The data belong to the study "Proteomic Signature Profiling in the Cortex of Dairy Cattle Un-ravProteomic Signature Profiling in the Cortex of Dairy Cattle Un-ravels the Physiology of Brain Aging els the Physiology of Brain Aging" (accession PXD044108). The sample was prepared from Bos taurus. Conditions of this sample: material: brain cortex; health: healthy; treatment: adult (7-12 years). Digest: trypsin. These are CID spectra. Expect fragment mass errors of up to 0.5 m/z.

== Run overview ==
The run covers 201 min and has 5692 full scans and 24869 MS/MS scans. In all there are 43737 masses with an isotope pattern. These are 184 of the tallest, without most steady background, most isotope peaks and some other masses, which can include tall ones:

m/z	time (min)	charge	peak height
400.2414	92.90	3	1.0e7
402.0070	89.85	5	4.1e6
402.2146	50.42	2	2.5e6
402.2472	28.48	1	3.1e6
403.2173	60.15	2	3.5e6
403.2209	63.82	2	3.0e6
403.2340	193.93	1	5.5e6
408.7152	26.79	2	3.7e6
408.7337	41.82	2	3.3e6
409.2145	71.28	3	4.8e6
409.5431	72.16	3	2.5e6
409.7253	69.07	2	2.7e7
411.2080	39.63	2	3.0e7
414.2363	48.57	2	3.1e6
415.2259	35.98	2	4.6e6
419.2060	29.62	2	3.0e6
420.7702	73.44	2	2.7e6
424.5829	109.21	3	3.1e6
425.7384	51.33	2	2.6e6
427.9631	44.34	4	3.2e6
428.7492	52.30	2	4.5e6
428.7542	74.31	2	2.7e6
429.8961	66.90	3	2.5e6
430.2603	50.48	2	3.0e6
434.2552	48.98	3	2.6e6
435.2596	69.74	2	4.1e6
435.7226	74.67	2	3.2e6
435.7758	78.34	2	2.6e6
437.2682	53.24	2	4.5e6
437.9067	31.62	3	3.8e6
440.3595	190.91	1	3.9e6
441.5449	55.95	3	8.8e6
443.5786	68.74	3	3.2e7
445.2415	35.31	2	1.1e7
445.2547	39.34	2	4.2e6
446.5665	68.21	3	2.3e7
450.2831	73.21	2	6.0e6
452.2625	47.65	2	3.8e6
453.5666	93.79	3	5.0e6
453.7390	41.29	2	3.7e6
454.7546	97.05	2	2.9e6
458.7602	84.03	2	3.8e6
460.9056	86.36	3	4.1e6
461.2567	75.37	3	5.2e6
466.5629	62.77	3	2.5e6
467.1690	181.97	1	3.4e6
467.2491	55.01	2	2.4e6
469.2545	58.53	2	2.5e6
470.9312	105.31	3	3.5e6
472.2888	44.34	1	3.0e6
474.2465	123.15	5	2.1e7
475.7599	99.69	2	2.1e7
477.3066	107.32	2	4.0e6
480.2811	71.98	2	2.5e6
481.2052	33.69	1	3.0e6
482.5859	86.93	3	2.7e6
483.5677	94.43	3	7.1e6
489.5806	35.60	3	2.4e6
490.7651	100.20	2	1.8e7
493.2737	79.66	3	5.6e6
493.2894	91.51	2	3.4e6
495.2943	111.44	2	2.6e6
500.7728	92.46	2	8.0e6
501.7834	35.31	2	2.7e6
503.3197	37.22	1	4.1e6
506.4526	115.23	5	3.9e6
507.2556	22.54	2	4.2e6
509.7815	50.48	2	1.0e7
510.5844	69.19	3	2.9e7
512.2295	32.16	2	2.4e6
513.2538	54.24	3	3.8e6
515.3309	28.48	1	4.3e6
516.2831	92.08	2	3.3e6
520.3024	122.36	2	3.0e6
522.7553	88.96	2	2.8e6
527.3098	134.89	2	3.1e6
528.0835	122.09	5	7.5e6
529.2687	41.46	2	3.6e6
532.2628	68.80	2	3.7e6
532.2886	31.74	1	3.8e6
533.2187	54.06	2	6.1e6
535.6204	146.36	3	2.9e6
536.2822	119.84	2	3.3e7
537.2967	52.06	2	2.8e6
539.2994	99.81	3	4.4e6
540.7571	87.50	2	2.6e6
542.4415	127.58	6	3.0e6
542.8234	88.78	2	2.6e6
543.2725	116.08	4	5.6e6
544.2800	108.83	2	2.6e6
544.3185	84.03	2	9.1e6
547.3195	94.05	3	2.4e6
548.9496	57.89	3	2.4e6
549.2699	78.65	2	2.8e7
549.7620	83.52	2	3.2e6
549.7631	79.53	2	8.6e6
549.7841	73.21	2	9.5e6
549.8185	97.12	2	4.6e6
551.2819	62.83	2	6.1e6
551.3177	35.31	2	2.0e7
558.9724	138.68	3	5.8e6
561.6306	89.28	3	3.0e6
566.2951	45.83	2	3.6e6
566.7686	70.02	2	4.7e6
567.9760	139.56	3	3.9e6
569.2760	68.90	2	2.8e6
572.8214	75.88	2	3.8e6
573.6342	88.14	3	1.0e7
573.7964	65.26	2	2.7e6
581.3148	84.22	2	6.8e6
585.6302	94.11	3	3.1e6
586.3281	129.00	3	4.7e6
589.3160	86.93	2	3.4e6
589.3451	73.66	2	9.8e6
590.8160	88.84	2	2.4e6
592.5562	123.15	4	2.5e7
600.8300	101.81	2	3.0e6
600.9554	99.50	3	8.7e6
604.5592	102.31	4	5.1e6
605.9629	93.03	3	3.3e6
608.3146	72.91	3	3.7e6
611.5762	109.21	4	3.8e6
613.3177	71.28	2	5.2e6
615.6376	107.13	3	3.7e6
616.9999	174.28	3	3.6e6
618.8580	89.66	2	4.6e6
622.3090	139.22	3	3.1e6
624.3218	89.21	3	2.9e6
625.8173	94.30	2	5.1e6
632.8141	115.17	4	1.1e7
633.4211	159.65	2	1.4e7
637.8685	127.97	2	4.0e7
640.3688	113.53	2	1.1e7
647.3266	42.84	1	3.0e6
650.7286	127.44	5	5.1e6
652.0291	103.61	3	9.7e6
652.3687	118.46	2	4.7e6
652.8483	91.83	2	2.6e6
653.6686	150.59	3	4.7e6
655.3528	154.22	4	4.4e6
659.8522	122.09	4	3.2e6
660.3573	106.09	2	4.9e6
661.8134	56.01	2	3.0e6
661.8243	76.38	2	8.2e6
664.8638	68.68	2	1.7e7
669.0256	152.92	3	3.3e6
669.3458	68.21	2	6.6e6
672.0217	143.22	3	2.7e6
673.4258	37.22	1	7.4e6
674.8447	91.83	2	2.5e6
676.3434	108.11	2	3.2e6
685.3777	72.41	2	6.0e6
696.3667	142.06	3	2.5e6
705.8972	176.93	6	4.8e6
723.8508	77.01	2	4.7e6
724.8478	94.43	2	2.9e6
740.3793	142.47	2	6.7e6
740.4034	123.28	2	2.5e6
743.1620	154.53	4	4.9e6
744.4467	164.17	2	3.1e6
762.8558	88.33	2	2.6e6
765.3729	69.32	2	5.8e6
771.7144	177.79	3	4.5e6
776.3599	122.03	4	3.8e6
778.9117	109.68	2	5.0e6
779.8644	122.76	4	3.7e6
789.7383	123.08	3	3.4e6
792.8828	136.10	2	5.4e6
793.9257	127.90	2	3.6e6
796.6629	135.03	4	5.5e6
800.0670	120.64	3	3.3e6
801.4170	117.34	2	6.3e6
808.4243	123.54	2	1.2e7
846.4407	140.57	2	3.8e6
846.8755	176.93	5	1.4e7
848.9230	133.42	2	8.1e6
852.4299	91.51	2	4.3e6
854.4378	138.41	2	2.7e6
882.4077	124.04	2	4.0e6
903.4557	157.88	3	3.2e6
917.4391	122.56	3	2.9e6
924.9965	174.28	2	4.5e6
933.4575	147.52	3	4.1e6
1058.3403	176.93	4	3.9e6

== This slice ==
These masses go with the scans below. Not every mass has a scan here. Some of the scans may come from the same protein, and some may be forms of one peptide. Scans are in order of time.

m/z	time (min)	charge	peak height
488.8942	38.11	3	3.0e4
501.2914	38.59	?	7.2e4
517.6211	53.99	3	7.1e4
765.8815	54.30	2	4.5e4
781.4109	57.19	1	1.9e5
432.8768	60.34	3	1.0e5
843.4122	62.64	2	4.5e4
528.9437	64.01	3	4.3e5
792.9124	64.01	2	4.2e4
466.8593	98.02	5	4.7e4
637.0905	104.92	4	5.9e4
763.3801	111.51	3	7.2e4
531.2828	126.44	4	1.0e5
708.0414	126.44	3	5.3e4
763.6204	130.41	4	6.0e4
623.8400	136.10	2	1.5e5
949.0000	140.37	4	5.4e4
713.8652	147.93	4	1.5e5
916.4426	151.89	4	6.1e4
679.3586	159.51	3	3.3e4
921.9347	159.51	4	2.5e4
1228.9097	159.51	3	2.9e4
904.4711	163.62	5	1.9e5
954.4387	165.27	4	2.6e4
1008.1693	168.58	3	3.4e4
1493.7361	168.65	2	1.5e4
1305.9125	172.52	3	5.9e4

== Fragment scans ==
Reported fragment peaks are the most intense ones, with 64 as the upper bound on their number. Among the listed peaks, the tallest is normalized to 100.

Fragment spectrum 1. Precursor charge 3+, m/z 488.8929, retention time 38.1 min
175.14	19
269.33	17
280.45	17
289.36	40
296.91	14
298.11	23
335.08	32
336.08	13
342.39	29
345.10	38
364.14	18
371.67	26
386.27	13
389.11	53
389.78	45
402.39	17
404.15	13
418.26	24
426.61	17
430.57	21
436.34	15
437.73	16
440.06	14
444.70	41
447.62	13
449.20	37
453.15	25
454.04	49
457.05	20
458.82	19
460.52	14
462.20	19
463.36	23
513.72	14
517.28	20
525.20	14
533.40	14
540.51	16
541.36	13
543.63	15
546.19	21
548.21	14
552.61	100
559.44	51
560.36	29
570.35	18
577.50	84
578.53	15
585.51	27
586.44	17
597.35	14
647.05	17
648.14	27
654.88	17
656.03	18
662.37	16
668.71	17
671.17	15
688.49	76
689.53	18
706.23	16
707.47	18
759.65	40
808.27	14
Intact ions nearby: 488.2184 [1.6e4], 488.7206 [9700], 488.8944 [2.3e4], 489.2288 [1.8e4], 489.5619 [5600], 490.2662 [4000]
Fragment assignments:
463.36  y3 +KC(cam)R
577.50  y4 +N
289.36  y4^2
389.11  y6^2 +AE
454.04  y7^2 +E
654.88  y10^2 +SWE
559.44  b4
280.45  b4^2
688.49  b5 +E
345.10  b5^2
444.70  b7^2 +AE
402.39  a3
578.53  y4 iso1
689.53  b5 iso1
Putative IDs:
- RSWEEAENKC(cam)R (secure)
Protein: Brevican core protein (BCAN, Q28062)

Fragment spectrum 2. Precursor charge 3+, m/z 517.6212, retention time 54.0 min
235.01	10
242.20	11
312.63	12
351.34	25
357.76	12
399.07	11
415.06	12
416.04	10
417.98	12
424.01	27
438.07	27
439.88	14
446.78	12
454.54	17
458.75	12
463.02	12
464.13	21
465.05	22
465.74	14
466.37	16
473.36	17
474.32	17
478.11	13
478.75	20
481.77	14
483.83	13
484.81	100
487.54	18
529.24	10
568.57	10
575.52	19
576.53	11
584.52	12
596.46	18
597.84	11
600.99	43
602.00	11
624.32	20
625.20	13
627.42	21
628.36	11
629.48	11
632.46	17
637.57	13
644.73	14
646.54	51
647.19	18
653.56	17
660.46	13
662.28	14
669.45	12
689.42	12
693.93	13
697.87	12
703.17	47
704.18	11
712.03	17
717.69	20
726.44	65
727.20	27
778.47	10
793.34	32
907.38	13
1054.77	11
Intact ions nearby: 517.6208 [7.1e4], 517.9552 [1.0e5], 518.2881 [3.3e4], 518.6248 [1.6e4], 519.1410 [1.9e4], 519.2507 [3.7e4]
Fragment assignments:
487.54  y5
624.32  y6 +H
399.07  y8^2 +GD
463.02  y9^2 +K
600.99  y11^2 +YL
669.45  y12^2 +H
726.44  y14^2 +GG
484.81  y14^3
351.34  b4
627.42  b6 +YL
568.57  b11^2
646.54  b13^2 +GV
703.17  b14^2 +L
628.36  b6 iso1
Putative IDs:
- VGGHYLKGDHAGVLK (secure)
Protein: Fascin (FSCN1, Q3MHK9)

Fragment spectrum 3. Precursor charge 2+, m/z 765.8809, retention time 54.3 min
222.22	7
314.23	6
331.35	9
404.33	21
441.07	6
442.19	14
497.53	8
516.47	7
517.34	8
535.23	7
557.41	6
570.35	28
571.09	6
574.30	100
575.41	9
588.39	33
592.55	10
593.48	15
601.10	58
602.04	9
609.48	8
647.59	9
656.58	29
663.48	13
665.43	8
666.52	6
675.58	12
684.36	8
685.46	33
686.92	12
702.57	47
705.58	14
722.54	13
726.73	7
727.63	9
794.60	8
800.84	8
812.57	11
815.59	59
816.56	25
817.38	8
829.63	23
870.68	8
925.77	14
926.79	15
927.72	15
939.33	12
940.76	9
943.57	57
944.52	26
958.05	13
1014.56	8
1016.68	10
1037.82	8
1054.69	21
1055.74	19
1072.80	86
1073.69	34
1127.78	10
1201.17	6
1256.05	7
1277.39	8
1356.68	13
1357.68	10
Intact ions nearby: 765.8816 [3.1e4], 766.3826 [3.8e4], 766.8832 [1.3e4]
Fragment assignments:
404.33  y3 +NDR
517.34  y4 +L
574.30  y5 +G
702.57  y6 +Q
815.59  y7 +I
943.57  y8 +Q
1072.80  y9 +E
601.10  y10^2 +K
665.43  y11^2 +E
722.54  y12^2 +N
331.35  b3 +SNE
588.39  b5 +KE
829.63  b7 +QI
1014.56  b9 +QG
1127.78  b10 +L
1356.68  b12 +ND
557.41  y5-NH3
685.46  y6-NH3
1054.69  y9-H2O
656.58  y11-H2O^2
314.23  b3-NH3
442.19  b4-NH3
570.35  b5-H2O
812.57  b7-NH3
575.41  y5 iso1
816.56  y7 iso1
944.52  y8 iso1
1073.69  y9 iso1
1357.68  b12 iso1
Putative IDs:
- SNEKEQIQGLNDR (favoured)
- SNEKEQLQGLNDR (outside chance)
Protein: Neurofilament medium polypeptide (NEFM, O77788)

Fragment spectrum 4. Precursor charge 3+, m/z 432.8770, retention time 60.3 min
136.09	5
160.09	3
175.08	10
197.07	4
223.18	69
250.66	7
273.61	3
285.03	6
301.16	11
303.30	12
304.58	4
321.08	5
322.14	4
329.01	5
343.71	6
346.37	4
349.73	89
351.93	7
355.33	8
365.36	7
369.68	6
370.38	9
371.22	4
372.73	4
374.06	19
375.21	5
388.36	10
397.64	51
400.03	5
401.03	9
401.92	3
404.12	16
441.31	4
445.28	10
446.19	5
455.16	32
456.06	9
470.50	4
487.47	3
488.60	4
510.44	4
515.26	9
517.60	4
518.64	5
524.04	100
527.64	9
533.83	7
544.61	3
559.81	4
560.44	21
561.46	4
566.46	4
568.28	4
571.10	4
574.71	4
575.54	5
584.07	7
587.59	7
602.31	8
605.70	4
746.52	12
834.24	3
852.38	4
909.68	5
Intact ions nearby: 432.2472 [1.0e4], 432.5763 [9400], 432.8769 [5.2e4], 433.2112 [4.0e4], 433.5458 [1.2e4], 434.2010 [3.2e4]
Fragment assignments:
175.08  y1 +R
303.30  y2 +K
445.28  y4 +AA
560.44  y5 +D
746.52  y6 +W
455.16  y7^2 +Y
524.04  y8^2 +H
349.73  y8^3
404.12  y9^3 +Y
388.36  b3 +SYH
852.38  b6 +YWD
223.18  a2
374.06  y6^2 or y3
136.09  Y immonium
561.46  y5 iso1
Putative IDs:
- SYHYWDAAKR (secure)
Protein: Aspartate aminotransferase, cytoplasmic (GOT1, P33097)

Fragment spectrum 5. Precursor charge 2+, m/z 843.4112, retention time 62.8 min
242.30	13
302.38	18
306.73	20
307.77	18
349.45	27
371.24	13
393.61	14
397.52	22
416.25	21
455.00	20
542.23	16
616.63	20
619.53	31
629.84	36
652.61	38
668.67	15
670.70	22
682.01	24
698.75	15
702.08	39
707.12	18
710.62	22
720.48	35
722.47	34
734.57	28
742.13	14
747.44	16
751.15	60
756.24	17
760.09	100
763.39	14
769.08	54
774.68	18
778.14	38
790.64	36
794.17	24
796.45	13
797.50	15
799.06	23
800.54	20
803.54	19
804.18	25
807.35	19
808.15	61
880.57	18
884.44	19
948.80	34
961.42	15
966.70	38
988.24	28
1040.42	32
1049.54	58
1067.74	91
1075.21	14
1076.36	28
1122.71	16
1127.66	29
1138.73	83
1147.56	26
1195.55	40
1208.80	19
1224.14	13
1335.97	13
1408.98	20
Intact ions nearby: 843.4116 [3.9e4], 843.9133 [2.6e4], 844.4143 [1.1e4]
Fragment assignments:
619.53  y7
720.48  y8 +T
966.70  b10
1067.74  b11 +T
1138.73  b12 +A
1195.55  b13 +G
670.70  b15^2 +GS
778.14  b17^2 +SQ
242.30  y2-H2O
803.54  y9-H2O
790.64  b8-H2O
1049.54  b11-H2O
Putative IDs:
- SLSHQGPTGTTAGGSSQL (secure)
Protein: Syntaphilin (SNPH, A0A3Q1MH92)

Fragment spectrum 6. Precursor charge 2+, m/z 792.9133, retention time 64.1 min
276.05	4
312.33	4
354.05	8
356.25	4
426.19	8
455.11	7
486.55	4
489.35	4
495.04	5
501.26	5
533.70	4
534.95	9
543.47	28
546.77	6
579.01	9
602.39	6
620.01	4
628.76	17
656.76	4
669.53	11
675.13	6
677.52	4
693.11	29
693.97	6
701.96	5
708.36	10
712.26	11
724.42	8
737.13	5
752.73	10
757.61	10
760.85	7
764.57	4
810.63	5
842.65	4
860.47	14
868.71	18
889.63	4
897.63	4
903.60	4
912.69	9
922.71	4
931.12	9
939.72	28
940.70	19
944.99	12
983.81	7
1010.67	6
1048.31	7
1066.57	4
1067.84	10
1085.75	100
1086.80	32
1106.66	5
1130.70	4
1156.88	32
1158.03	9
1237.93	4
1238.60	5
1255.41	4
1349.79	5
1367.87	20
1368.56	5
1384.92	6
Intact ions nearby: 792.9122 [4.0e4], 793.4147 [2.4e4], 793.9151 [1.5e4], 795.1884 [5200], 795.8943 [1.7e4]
Fragment assignments:
489.35  y5
602.39  y6 +L
860.47  y8 +EE
495.04  y9^2 +K
1085.75  y10 +P
543.47  y10^2
1156.88  y11 +A
579.01  y11^2
628.76  y12^2 +V
1384.92  y13 +E
693.11  y13^2
757.61  y14^2 +E
983.81  b9
1367.87  b13
842.65  y8-H2O
1067.84  y10-H2O
1237.93  y12-H2O
312.33  b3-H2O
708.36  b7-NH3
1349.79  b13-H2O
1086.80  y10 iso1
1158.03  y11 iso1
Putative IDs:
- AEEVAPKEELAAEAK (secure)
Protein: Neurofilament medium polypeptide (NEFM, O77788)

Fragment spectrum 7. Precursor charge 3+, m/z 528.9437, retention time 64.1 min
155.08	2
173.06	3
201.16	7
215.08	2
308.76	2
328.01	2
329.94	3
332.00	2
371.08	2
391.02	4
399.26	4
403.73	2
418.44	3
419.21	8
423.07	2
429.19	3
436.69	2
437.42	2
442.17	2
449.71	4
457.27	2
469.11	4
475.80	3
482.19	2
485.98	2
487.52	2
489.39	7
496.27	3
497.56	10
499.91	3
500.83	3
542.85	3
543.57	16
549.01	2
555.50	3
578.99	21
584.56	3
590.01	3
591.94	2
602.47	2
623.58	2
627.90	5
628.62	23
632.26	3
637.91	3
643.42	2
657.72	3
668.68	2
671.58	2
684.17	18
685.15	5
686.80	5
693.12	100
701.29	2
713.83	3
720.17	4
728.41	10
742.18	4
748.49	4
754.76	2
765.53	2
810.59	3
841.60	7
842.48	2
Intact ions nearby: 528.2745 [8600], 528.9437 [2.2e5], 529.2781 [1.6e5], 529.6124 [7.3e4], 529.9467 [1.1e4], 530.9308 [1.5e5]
The same neutral mass as scan 6, at another charge and at about the same time. Recurring here: scan 6's y5, y6, y10^2, y11^2, y12^2 and y13^2.
Fragment assignments:
418.44  y4
489.39  y5 +A
602.47  y6 +L
543.57  y10^2
578.99  y11^2 +A
628.62  y12^2 +V
693.12  y13^2 +E
429.19  b4
684.17  y13-H2O^2 or b13^2
Putative IDs:
- AEEVAPKEELAAEAK (secure)
Protein: Neurofilament medium polypeptide (NEFM, O77788)

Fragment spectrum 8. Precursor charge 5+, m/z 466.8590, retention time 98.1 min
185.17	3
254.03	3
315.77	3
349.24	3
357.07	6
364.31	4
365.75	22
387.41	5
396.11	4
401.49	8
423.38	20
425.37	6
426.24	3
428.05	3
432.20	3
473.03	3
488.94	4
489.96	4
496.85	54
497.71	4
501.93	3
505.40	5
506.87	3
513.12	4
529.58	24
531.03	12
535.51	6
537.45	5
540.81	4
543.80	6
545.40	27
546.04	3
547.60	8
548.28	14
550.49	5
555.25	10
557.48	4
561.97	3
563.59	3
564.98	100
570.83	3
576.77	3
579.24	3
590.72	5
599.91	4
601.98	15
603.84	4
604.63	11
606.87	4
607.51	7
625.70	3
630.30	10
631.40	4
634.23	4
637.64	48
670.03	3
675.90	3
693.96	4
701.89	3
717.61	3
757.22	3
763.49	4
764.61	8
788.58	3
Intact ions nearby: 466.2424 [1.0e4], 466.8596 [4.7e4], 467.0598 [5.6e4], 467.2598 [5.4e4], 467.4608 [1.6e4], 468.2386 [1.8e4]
Fragment assignments:
349.24  y3 +SSR
365.75  y6^2 +QRP
423.38  y7^2 +D
529.58  y9^2 +IV
564.98  y10^2 +A
496.85  b9^2
545.40  b10^2 +P
601.98  b11^2 +L
637.64  b12^2 +A
Putative IDs:
- KLDAGHELQPLAIVDQRPSSR (secure)
Protein: Gap junction alpha-1 protein (GJA1, P18246)

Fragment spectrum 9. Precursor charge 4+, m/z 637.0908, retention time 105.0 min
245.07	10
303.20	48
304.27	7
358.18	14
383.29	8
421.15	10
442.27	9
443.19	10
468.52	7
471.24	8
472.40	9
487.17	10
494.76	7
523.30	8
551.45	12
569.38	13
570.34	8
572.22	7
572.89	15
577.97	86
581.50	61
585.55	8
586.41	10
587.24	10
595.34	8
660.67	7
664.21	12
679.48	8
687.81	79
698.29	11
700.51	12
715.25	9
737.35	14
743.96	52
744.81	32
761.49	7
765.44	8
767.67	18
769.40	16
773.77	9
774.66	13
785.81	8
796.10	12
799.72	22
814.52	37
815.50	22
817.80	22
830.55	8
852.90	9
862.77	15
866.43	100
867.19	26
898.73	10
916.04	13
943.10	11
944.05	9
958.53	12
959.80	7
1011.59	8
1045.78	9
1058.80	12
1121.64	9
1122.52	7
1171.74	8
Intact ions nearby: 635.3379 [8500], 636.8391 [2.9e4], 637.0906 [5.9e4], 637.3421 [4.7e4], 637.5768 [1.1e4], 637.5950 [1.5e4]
Fragment assignments:
898.73  y8
866.43  y17^2
471.24  b5
586.41  b6 +D
814.52  b8 +DI
572.89  b12^2
774.66  b16^2
765.44  b16-H2O^2
Putative IDs:
- VATAQDDITGDGTTSNVLIIGELLK as its M+1 isotope (outside chance)
- VATAQDDITGDGTTSN(deam)VLIIGELLK (outside chance)
Protein: T-complex protein 1 subunit zeta (CCT6A, Q3MHL7) (or a close relative), if the peptide is right

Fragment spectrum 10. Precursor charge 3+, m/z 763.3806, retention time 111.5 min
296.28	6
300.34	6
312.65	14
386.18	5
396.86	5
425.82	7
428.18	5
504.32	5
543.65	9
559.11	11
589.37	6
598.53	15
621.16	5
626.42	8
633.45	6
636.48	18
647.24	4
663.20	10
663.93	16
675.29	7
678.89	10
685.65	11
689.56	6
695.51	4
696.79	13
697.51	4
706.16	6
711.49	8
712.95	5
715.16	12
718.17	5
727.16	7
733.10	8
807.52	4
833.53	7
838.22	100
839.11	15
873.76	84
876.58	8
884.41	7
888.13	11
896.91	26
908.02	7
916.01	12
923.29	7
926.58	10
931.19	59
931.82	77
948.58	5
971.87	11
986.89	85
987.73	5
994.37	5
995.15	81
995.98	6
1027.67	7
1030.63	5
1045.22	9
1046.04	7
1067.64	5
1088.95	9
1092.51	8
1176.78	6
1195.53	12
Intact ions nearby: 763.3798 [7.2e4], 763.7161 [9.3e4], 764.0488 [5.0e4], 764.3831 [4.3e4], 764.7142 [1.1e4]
Fragment assignments:
689.56  y11^2
733.10  y12^2 +S
838.22  y14^2 +PL
559.11  y14^3
873.76  y15^2 +A
931.19  y16^2 +D
995.15  y17^2 +Q
663.93  y17^3
696.79  y18^3 +V
300.34  b3 +SLV
428.18  b4 +Q
711.49  b7 +DAP
908.02  b16^2
807.52  b8-NH3
Putative IDs:
- SLVQDAPLSDC(cam)TERIEGLER (probable)
Protein: Alpha-adducin (ADD1, A0A3Q1MTX3)

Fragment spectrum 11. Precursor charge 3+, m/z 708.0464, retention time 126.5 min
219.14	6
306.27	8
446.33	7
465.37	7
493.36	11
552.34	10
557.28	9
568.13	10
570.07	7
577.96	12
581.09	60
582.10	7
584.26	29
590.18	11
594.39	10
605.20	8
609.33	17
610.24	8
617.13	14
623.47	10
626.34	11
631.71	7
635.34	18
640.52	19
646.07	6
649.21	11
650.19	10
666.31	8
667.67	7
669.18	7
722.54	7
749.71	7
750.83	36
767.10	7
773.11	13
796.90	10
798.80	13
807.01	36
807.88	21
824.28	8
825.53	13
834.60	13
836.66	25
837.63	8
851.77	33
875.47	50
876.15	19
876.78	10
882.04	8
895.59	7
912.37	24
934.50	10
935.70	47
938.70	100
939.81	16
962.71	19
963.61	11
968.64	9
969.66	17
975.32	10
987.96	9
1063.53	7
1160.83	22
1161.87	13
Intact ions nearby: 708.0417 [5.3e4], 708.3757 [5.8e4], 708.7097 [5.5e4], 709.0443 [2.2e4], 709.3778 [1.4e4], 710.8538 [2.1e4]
Fragment assignments:
446.33  y4
722.54  y6 +IY
836.66  y7 +N
935.70  y8 +V
1160.83  y10 +PQ
581.09  y10^2
750.83  y13^2 +AMH
807.01  y14^2 +I
875.47  y15^2 +H
584.26  y15^3
968.64  y17^2 +SV
623.47  b5
825.53  b7 +AM
962.71  b8 +H
594.39  b10^2 +PQ
837.63  y7 iso1
963.61  b8 iso1
1161.87  y10 iso1
Putative IDs:
- WSVHIAMHPQVNIYSLAR (probable)
Protein: Fascin (FSCN1, Q3MHK9)

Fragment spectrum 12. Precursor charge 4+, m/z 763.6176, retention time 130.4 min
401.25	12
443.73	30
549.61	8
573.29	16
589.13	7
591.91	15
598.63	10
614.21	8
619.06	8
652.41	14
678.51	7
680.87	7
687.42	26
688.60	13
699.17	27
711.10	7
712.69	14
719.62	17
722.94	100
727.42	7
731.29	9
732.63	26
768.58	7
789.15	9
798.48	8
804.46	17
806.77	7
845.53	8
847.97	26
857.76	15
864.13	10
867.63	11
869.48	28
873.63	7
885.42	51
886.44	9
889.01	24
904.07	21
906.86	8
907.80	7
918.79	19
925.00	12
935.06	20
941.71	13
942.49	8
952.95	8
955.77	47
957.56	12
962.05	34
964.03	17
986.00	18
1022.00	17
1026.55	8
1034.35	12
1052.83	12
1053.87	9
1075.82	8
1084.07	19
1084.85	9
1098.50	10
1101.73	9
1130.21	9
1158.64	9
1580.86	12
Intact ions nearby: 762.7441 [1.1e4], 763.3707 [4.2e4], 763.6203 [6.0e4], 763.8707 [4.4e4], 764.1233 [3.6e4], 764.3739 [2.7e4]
Fragment assignments:
687.42  y5
885.42  y7 +PT
1101.73  y9 +TD
1158.64  y10 +G
614.21  y16^3
955.77  y17^2 +A
962.05  y25^3
1580.86  b14
598.63  b16^3 +N(deam)P
1026.55  b19^2 +TGT
1084.07  b20^2 +D
573.29  y4-NH3
727.42  y13-H2O^2
873.63  b8-H2O
688.60  y5 iso1
886.44  y7 iso1
Putative IDs:
- APEFSIFVLHAC(cam)AHN(deam)PTGTDPTPEQWK (uncertain)
- APEFSIFVLHAC(cam)AHNPTGTDPTPEQWK as its M+1 isotope (outside chance)
Protein: Aspartate aminotransferase, cytoplasmic (GOT1, P33097), if the peptide is right

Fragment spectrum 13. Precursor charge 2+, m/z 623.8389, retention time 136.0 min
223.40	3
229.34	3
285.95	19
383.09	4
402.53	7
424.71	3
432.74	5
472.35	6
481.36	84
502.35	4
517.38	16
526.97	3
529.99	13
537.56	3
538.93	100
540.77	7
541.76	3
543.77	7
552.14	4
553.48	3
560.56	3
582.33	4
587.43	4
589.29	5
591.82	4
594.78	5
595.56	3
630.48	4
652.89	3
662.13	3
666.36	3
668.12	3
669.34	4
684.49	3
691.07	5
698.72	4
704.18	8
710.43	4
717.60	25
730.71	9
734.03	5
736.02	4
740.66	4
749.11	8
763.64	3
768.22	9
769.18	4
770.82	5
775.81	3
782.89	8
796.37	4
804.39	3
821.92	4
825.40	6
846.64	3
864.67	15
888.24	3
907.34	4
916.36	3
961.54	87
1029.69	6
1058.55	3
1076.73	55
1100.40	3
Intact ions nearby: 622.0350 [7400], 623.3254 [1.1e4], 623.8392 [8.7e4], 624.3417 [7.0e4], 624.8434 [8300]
Fragment assignments:
402.53  y4
517.38  y5 +D
630.48  y6 +L
717.60  y7 +S
864.67  y8 +F
961.54  y9 +P
481.36  y9^2
1076.73  y10 +D
538.93  y10^2
285.95  b3 +GID
730.71  b7
1029.69  b10 +DAL
846.64  y8-H2O
529.99  y10-H2O^2
502.35  a5
Putative IDs:
- GIDPFSLDALAK (secure)
Protein: T-complex protein 1 subunit zeta (CCT6A, Q3MHL7) (or a close relative)

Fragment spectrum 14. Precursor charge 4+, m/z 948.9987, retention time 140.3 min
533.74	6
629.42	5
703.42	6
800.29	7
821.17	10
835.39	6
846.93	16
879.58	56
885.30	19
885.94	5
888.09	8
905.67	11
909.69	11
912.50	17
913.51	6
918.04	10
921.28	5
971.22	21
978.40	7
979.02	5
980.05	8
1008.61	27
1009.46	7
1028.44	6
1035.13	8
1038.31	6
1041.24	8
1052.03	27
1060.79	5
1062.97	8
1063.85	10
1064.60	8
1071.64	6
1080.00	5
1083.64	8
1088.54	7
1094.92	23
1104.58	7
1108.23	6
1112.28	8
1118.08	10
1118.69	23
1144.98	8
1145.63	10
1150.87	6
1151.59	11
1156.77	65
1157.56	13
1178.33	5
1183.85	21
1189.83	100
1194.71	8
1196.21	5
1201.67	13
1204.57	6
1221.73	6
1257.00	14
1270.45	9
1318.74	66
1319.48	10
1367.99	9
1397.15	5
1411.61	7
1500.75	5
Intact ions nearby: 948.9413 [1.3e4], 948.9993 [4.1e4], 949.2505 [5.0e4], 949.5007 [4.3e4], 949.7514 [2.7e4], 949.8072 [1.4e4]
Fragment assignments:
918.04  y9
885.30  y17^2
1063.85  y21^2
1144.98  y22^2 +Y
1201.67  y23^2 +I
1270.45  y24^2 +H
846.93  y24^3
1318.74  y25^2 +P
879.58  y25^3
1367.99  y26^2 +V
912.50  y26^3
1411.61  y27^2 +S
1052.03  y30^3 +ETT
1118.08  y32^3 +AQ
1156.77  y33^3 +D
1189.83  y34^3 +V
1041.24  b10-NH3
971.22  b9 or y19^2
Putative IDs:
- ILVDAQETTSVPHIYAIGDVAEGRPELTPTAIMAGR(cit) (outside chance)
- ILVDAQETTSVPHIYAIGDVAEGR(cit)PELTPTAIMAGR (outside chance)
Protein: Thioredoxin reductase 2, mitochondrial (TXNRD2, Q9N2I8), if the peptide is right

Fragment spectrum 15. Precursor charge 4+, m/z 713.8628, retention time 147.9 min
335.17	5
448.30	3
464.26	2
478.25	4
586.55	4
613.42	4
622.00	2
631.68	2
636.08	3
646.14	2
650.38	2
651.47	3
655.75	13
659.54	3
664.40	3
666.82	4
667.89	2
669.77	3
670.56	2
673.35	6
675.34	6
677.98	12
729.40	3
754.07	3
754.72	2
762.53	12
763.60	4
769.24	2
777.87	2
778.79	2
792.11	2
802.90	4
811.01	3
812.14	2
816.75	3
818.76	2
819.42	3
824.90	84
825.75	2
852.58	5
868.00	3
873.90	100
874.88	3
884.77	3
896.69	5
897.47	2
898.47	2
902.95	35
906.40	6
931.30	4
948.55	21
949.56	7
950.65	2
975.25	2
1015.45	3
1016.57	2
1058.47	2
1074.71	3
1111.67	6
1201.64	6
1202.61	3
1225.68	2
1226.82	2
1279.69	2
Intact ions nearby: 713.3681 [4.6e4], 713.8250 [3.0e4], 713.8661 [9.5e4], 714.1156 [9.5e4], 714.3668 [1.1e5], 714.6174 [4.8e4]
Fragment assignments:
852.58  y7
1015.45  y8 +Y
1201.64  y9 +W
824.90  y21^3
1074.71  b18^2
902.95  b23^3 or y23^3
1016.57  y8 iso1
1202.61  y9 iso1
Putative IDs:
- FSFPDELRPAVVHGVWYFNSPYPK (secure)
Protein: Myelin associated glycoprotein (MAG, A0AAA9TU91)

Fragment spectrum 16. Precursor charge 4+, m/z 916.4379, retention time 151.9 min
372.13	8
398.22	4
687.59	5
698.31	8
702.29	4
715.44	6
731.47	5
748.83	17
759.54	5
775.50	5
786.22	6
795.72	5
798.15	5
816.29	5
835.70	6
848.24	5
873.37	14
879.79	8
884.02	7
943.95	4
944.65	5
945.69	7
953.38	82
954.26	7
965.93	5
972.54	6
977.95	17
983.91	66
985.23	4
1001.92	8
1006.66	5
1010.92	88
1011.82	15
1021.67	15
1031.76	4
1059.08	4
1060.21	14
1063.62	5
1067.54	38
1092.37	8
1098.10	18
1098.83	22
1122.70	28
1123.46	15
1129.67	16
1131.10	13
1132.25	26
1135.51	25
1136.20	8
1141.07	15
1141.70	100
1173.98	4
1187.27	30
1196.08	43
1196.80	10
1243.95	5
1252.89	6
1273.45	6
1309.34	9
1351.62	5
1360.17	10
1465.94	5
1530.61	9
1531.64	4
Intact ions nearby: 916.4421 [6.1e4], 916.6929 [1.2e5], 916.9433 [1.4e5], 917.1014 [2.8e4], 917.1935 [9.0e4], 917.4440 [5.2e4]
Fragment assignments:
953.38  y17^2
1010.92  y18^2 +D
1067.54  y19^2 +I
1196.08  y21^2 +EQ
1309.34  y23^2 +NL
873.37  y23^3
1360.17  y24^2 +T
983.91  y26^3 +TE
1098.10  y29^3 +DDL
1141.07  y30^3 +E
372.13  b3 +NQE
715.44  b6 +DDL
816.29  b7 +T
1273.45  b11
1530.61  b13 +EQ
985.23  b17^2
1129.67  y10-NH3
698.31  b6-NH3
1531.64  b13 iso1
Putative IDs:
- NQEDDLTETNLEQIDPIFGSKEDFESLLHSAK (secure)
Protein: SLC3A2 protein (SLC3A2, Q08DL0)

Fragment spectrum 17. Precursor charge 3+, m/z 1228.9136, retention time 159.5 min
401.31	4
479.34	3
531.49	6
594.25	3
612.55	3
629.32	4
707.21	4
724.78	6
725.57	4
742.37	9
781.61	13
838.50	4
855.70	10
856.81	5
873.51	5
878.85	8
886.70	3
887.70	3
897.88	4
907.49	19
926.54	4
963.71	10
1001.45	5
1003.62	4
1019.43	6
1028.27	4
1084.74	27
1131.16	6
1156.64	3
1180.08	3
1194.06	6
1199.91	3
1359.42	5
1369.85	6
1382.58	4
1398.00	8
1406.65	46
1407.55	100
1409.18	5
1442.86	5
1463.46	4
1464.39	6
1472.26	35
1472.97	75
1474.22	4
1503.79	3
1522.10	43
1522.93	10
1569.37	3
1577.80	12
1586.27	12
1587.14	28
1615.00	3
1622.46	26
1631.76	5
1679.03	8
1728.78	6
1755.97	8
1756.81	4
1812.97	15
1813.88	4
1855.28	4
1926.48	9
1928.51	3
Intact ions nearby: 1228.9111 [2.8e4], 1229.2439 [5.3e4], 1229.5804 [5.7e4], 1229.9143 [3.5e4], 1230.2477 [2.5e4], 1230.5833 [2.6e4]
Fragment assignments:
531.49  y4
781.61  y6 +HL
1084.74  y9 +MGD
1369.85  y12 +GID
1812.97  y16
963.71  y17^2 +I
1406.65  y24^2
1472.26  y25^2 +M
1522.10  y26^2 +V
1586.27  y27^2 +E
1679.03  y29^2 +NA
873.51  b9
1631.76  b15
1156.64  y20-H2O^2
1398.00  y24-H2O^2
1463.46  y25-H2O^2
855.70  b9-H2O
856.81  b9-H2O iso1
1813.88  y16 iso1
Putative IDs:
- IGGTNAEVMPAQWEFQIGPC(cam)EGIDMGDHLWVAR (probable)
Protein: Glutamine synthetase (GLUL, P15103)

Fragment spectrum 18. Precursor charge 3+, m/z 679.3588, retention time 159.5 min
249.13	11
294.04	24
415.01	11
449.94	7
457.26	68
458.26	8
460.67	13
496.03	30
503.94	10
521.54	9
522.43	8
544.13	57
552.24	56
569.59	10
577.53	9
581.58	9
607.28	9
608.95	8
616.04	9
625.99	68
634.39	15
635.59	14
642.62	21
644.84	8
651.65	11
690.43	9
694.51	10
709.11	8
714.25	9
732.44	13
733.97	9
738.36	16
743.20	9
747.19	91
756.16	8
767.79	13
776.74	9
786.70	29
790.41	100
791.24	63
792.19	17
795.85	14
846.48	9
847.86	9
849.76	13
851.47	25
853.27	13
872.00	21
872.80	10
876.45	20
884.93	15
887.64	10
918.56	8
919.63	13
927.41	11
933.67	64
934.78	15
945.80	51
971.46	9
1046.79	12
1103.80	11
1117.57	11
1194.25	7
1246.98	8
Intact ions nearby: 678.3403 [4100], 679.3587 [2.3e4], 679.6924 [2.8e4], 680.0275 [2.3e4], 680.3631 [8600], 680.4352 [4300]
Fragment assignments:
294.04  y2 +FK
457.26  y3 +Y
544.13  y4 +S
933.67  y7 +FEI
1117.57  y9 +AI
919.63  b7
496.03  b8^2 +A
552.24  b9^2 +I
625.99  b10^2 +F
690.43  b11^2 +E
747.19  b12^2 +I
872.00  b14^2 +SY
945.80  b15^2 +F
790.41  b6 or b13^2
458.26  y3 iso1
934.78  y7 iso1
Putative IDs:
- YRLPYPEAIFEISYFK (secure)
Protein: NAD-dependent protein deacetylase sirtuin-2 (SIRT2, F6QK60)

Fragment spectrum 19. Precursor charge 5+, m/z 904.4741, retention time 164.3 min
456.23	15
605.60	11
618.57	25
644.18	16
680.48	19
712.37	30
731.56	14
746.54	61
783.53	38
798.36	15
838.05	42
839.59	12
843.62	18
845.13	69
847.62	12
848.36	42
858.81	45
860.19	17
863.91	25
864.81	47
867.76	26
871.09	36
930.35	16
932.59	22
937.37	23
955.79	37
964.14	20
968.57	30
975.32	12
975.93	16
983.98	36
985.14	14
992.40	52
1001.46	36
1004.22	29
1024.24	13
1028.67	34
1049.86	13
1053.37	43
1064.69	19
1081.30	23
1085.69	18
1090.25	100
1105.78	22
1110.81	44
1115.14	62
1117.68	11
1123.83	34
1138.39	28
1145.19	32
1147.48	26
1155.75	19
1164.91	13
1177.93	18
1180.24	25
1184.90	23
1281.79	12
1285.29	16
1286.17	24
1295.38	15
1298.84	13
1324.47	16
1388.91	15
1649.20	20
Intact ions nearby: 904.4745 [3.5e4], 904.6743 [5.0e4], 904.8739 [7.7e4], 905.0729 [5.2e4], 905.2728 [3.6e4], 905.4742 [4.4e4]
Fragment assignments: no assignments
Putative IDs: unknown

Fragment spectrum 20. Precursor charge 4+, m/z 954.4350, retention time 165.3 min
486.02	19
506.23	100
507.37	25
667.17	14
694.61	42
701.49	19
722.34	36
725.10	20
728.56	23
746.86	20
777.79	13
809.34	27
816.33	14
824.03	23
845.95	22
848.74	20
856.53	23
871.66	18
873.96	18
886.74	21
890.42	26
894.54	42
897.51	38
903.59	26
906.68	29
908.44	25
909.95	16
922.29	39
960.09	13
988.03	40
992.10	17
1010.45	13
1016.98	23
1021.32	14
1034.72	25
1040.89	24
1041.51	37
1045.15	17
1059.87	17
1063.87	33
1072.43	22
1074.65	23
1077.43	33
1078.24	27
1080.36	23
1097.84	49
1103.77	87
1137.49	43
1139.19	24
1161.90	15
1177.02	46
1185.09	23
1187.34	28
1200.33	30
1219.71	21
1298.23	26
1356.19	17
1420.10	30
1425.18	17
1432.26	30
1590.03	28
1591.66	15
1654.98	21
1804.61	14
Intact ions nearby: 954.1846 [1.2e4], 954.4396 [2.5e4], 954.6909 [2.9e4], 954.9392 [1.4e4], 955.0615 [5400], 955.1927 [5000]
Fragment assignments:
506.23  y4
694.61  y6 +GM
1137.49  b21^2
1187.34  b22^2 +V
1654.98  b30^2
507.37  y4 iso1
Putative IDs:
- GSDWLGDQDAIHYMTEQAPASVVELENYGMPFSR as its M+1 isotope (outside chance)
- GSDWLGDQDAIHYMTEQ(deam)APASVVELENYGMPFSR (outside chance)
- GSDWLGDQDAIHYMTEQAPASVVELEN(deam)YGMPFSR (outside chance)
Protein: Succinate dehydrogenase [ubiquinone] flavoprotein subunit, mitochondrial (SDHA, P31039), if the peptide is right

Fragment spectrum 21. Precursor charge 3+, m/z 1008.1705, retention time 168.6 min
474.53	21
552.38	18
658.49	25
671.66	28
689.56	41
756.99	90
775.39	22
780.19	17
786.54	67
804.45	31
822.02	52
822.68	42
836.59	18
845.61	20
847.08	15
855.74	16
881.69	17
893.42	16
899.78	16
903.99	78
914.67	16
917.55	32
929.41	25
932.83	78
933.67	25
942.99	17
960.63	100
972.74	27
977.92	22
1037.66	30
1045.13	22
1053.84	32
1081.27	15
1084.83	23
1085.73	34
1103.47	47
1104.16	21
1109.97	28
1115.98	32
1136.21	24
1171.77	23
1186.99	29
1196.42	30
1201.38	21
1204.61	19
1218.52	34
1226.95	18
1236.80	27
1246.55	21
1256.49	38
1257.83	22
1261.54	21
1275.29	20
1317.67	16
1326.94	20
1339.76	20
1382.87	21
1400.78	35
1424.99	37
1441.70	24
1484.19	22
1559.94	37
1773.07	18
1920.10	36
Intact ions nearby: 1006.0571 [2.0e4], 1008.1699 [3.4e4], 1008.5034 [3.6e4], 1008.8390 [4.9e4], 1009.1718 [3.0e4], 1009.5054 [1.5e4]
Fragment assignments:
474.53  y4
804.45  y8
917.55  y9 +I
1103.47  y10 +W
552.38  y10^2
855.74  y15^2
786.54  b7
914.67  b8 +Q
1441.70  b13
756.99  b14^2 +A
822.68  b15^2 +M
903.99  b16^2 +Y
1920.10  b17 +I
960.63  b17^2
1053.84  b18^2 +W
1196.42  b21^2 +IDG
1246.55  b22^2 +T
1275.29  b23^2 +G
1339.76  b24^2 +E
1424.99  b26^2 +GL
689.56  y7 or b6
Putative IDs:
- (pyro)-QVYMALPQGDKVQAMYIWIDGTGEGLR (secure)
Protein: Glutamine synthetase (GLUL, P15103)

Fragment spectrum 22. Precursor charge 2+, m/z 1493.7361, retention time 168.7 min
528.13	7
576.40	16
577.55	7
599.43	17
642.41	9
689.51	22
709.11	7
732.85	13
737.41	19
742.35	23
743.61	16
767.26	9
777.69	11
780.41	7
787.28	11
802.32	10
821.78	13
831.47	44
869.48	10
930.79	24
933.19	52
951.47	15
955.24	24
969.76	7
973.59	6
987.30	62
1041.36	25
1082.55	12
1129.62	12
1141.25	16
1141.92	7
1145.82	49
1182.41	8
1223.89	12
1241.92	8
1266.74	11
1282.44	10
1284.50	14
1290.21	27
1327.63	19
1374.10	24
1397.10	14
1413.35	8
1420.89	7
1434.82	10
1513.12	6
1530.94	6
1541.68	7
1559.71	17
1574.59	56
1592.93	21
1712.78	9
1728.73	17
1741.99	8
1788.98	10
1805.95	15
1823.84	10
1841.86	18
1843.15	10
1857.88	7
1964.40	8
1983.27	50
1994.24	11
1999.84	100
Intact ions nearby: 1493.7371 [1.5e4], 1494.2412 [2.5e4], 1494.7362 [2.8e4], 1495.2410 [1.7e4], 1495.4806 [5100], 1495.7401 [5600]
Fragment assignments:
576.40  y5
689.51  y6 +I
831.47  y8 +AA
930.79  y9 +V
1145.82  y11 +SQ
1999.84  y19
599.43  b6
987.30  b10
1284.50  b13 +PSL
1728.73  b17
1841.86  b18 +L
1241.92  y12-NH3
1266.74  b13-H2O
1823.84  b18-H2O
743.61  b8 or y7-NH3
577.55  y5 iso1
Putative IDs:
- SYSSSSGSLMPSLESLDLSQVAAISNDLK (probable)
Protein: Neurofilament light polypeptide (NEFL, P02548)

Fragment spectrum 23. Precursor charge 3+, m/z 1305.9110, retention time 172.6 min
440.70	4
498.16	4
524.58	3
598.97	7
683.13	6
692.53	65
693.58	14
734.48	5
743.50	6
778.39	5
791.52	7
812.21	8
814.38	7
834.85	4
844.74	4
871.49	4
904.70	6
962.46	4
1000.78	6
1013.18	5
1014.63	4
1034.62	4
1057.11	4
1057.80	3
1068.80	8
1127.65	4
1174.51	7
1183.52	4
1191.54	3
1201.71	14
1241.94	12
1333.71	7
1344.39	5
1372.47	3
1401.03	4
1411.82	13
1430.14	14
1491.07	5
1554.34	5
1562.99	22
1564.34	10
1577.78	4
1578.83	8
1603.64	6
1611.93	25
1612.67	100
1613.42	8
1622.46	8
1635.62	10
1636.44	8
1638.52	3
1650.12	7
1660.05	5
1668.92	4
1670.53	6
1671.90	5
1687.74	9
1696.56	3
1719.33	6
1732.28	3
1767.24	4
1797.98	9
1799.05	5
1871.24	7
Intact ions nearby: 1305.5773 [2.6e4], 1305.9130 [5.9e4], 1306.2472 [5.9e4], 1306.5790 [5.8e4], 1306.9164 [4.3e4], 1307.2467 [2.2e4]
Fragment assignments:
692.53  y6
791.52  y7 +V
904.70  y8 +L
1241.94  y23^2
1430.14  y26^2 +NFD
871.49  b7
1577.78  b13
1562.99  b27^2
1612.67  b28^2 +V
1732.28  b31^2 +PAA
1797.98  b32^2 +M
1871.24  b33^2 +F
1603.64  b28-H2O^2
1687.74  b30-H2O^2
693.58  y6 iso1
Putative IDs:
- C(cam)IEELPEWNFDGSSTFQSEGSN(deam)SDMYLVPAAMFR (uncertain)
- C(cam)IEELPEWN(deam)FDGSSTFQSEGSNSDMYLVPAAMFR (outside chance)
- C(cam)IEELPEWNFDGSSTFQ(deam)SEGSNSDMYLVPAAMFR (outside chance)
Protein: Glutamine synthetase (GLUL, P15103), if the peptide is right

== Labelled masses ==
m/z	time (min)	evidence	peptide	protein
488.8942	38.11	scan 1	RSWEEAENKC(cam)R	BCAN
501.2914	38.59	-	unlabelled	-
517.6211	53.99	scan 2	VGGHYLKGDHAGVLK	FSCN1
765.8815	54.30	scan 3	SNEKEQIQGLNDR (I or L uncertain)	NEFM
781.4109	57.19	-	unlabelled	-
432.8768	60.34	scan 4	SYHYWDAAKR	GOT1
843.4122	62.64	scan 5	SLSHQGPTGTTAGGSSQL	SNPH
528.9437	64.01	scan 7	AEEVAPKEELAAEAK	NEFM
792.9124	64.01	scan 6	AEEVAPKEELAAEAK	NEFM
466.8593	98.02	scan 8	KLDAGHELQPLAIVDQRPSSR	GJA1
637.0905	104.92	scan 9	VATAQDDITGDGTTSNVLIIGELLK as its M+1 isotope (only a guess)	CCT6A (or a close relative), if the peptide is right
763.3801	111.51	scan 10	SLVQDAPLSDC(cam)TERIEGLER	ADD1
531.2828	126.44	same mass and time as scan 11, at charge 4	WSVHIAMHPQVNIYSLAR	FSCN1
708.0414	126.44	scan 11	WSVHIAMHPQVNIYSLAR	FSCN1
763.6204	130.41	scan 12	APEFSIFVLHAC(cam)AHN(deam)PTGTDPTPEQWK (only a guess)	GOT1, if the peptide is right
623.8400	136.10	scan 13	GIDPFSLDALAK	CCT6A (or a close relative)
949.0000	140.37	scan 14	ILVDAQETTSVPHIYAIGDVAEGRPELTPTAIMAGR(cit) (only a guess)	TXNRD2, if the peptide is right
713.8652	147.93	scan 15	FSFPDELRPAVVHGVWYFNSPYPK	MAG
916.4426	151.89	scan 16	NQEDDLTETNLEQIDPIFGSKEDFESLLHSAK	SLC3A2
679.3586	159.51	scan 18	YRLPYPEAIFEISYFK	SIRT2
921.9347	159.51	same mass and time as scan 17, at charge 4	IGGTNAEVMPAQWEFQIGPC(cam)EGIDMGDHLWVAR	GLUL
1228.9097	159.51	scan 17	IGGTNAEVMPAQWEFQIGPC(cam)EGIDMGDHLWVAR	GLUL
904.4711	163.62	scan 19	unlabelled	-
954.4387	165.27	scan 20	GSDWLGDQDAIHYMTEQAPASVVELENYGMPFSR as its M+1 isotope (only a guess)	SDHA, if the peptide is right
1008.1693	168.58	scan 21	(pyro)-QVYMALPQGDKVQAMYIWIDGTGEGLR	GLUL
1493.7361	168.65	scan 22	SYSSSSGSLMPSLESLDLSQVAAISNDLK	NEFL
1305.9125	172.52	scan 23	C(cam)IEELPEWNFDGSSTFQSEGSN(deam)SDMYLVPAAMFR (only a guess)	GLUL, if the peptide is right

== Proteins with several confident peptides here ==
- Scans 2 and 11: 2 peptides of Fascin (FSCN1, Q3MHK9). These scans cover residues 132-149 and 465-479 of its 493 residues.
- Scans 3, 6 and 7: 2 peptides of Neurofilament medium polypeptide (NEFM, O77788). These scans cover residues 99-111 and 597-611 of its 926 residues.
- Scans 17 and 21: 2 peptides of Glutamine synthetase (GLUL, P15103). These scans cover residues 15-41 and 190-222 of its 373 residues. Scan 23 may belong here too.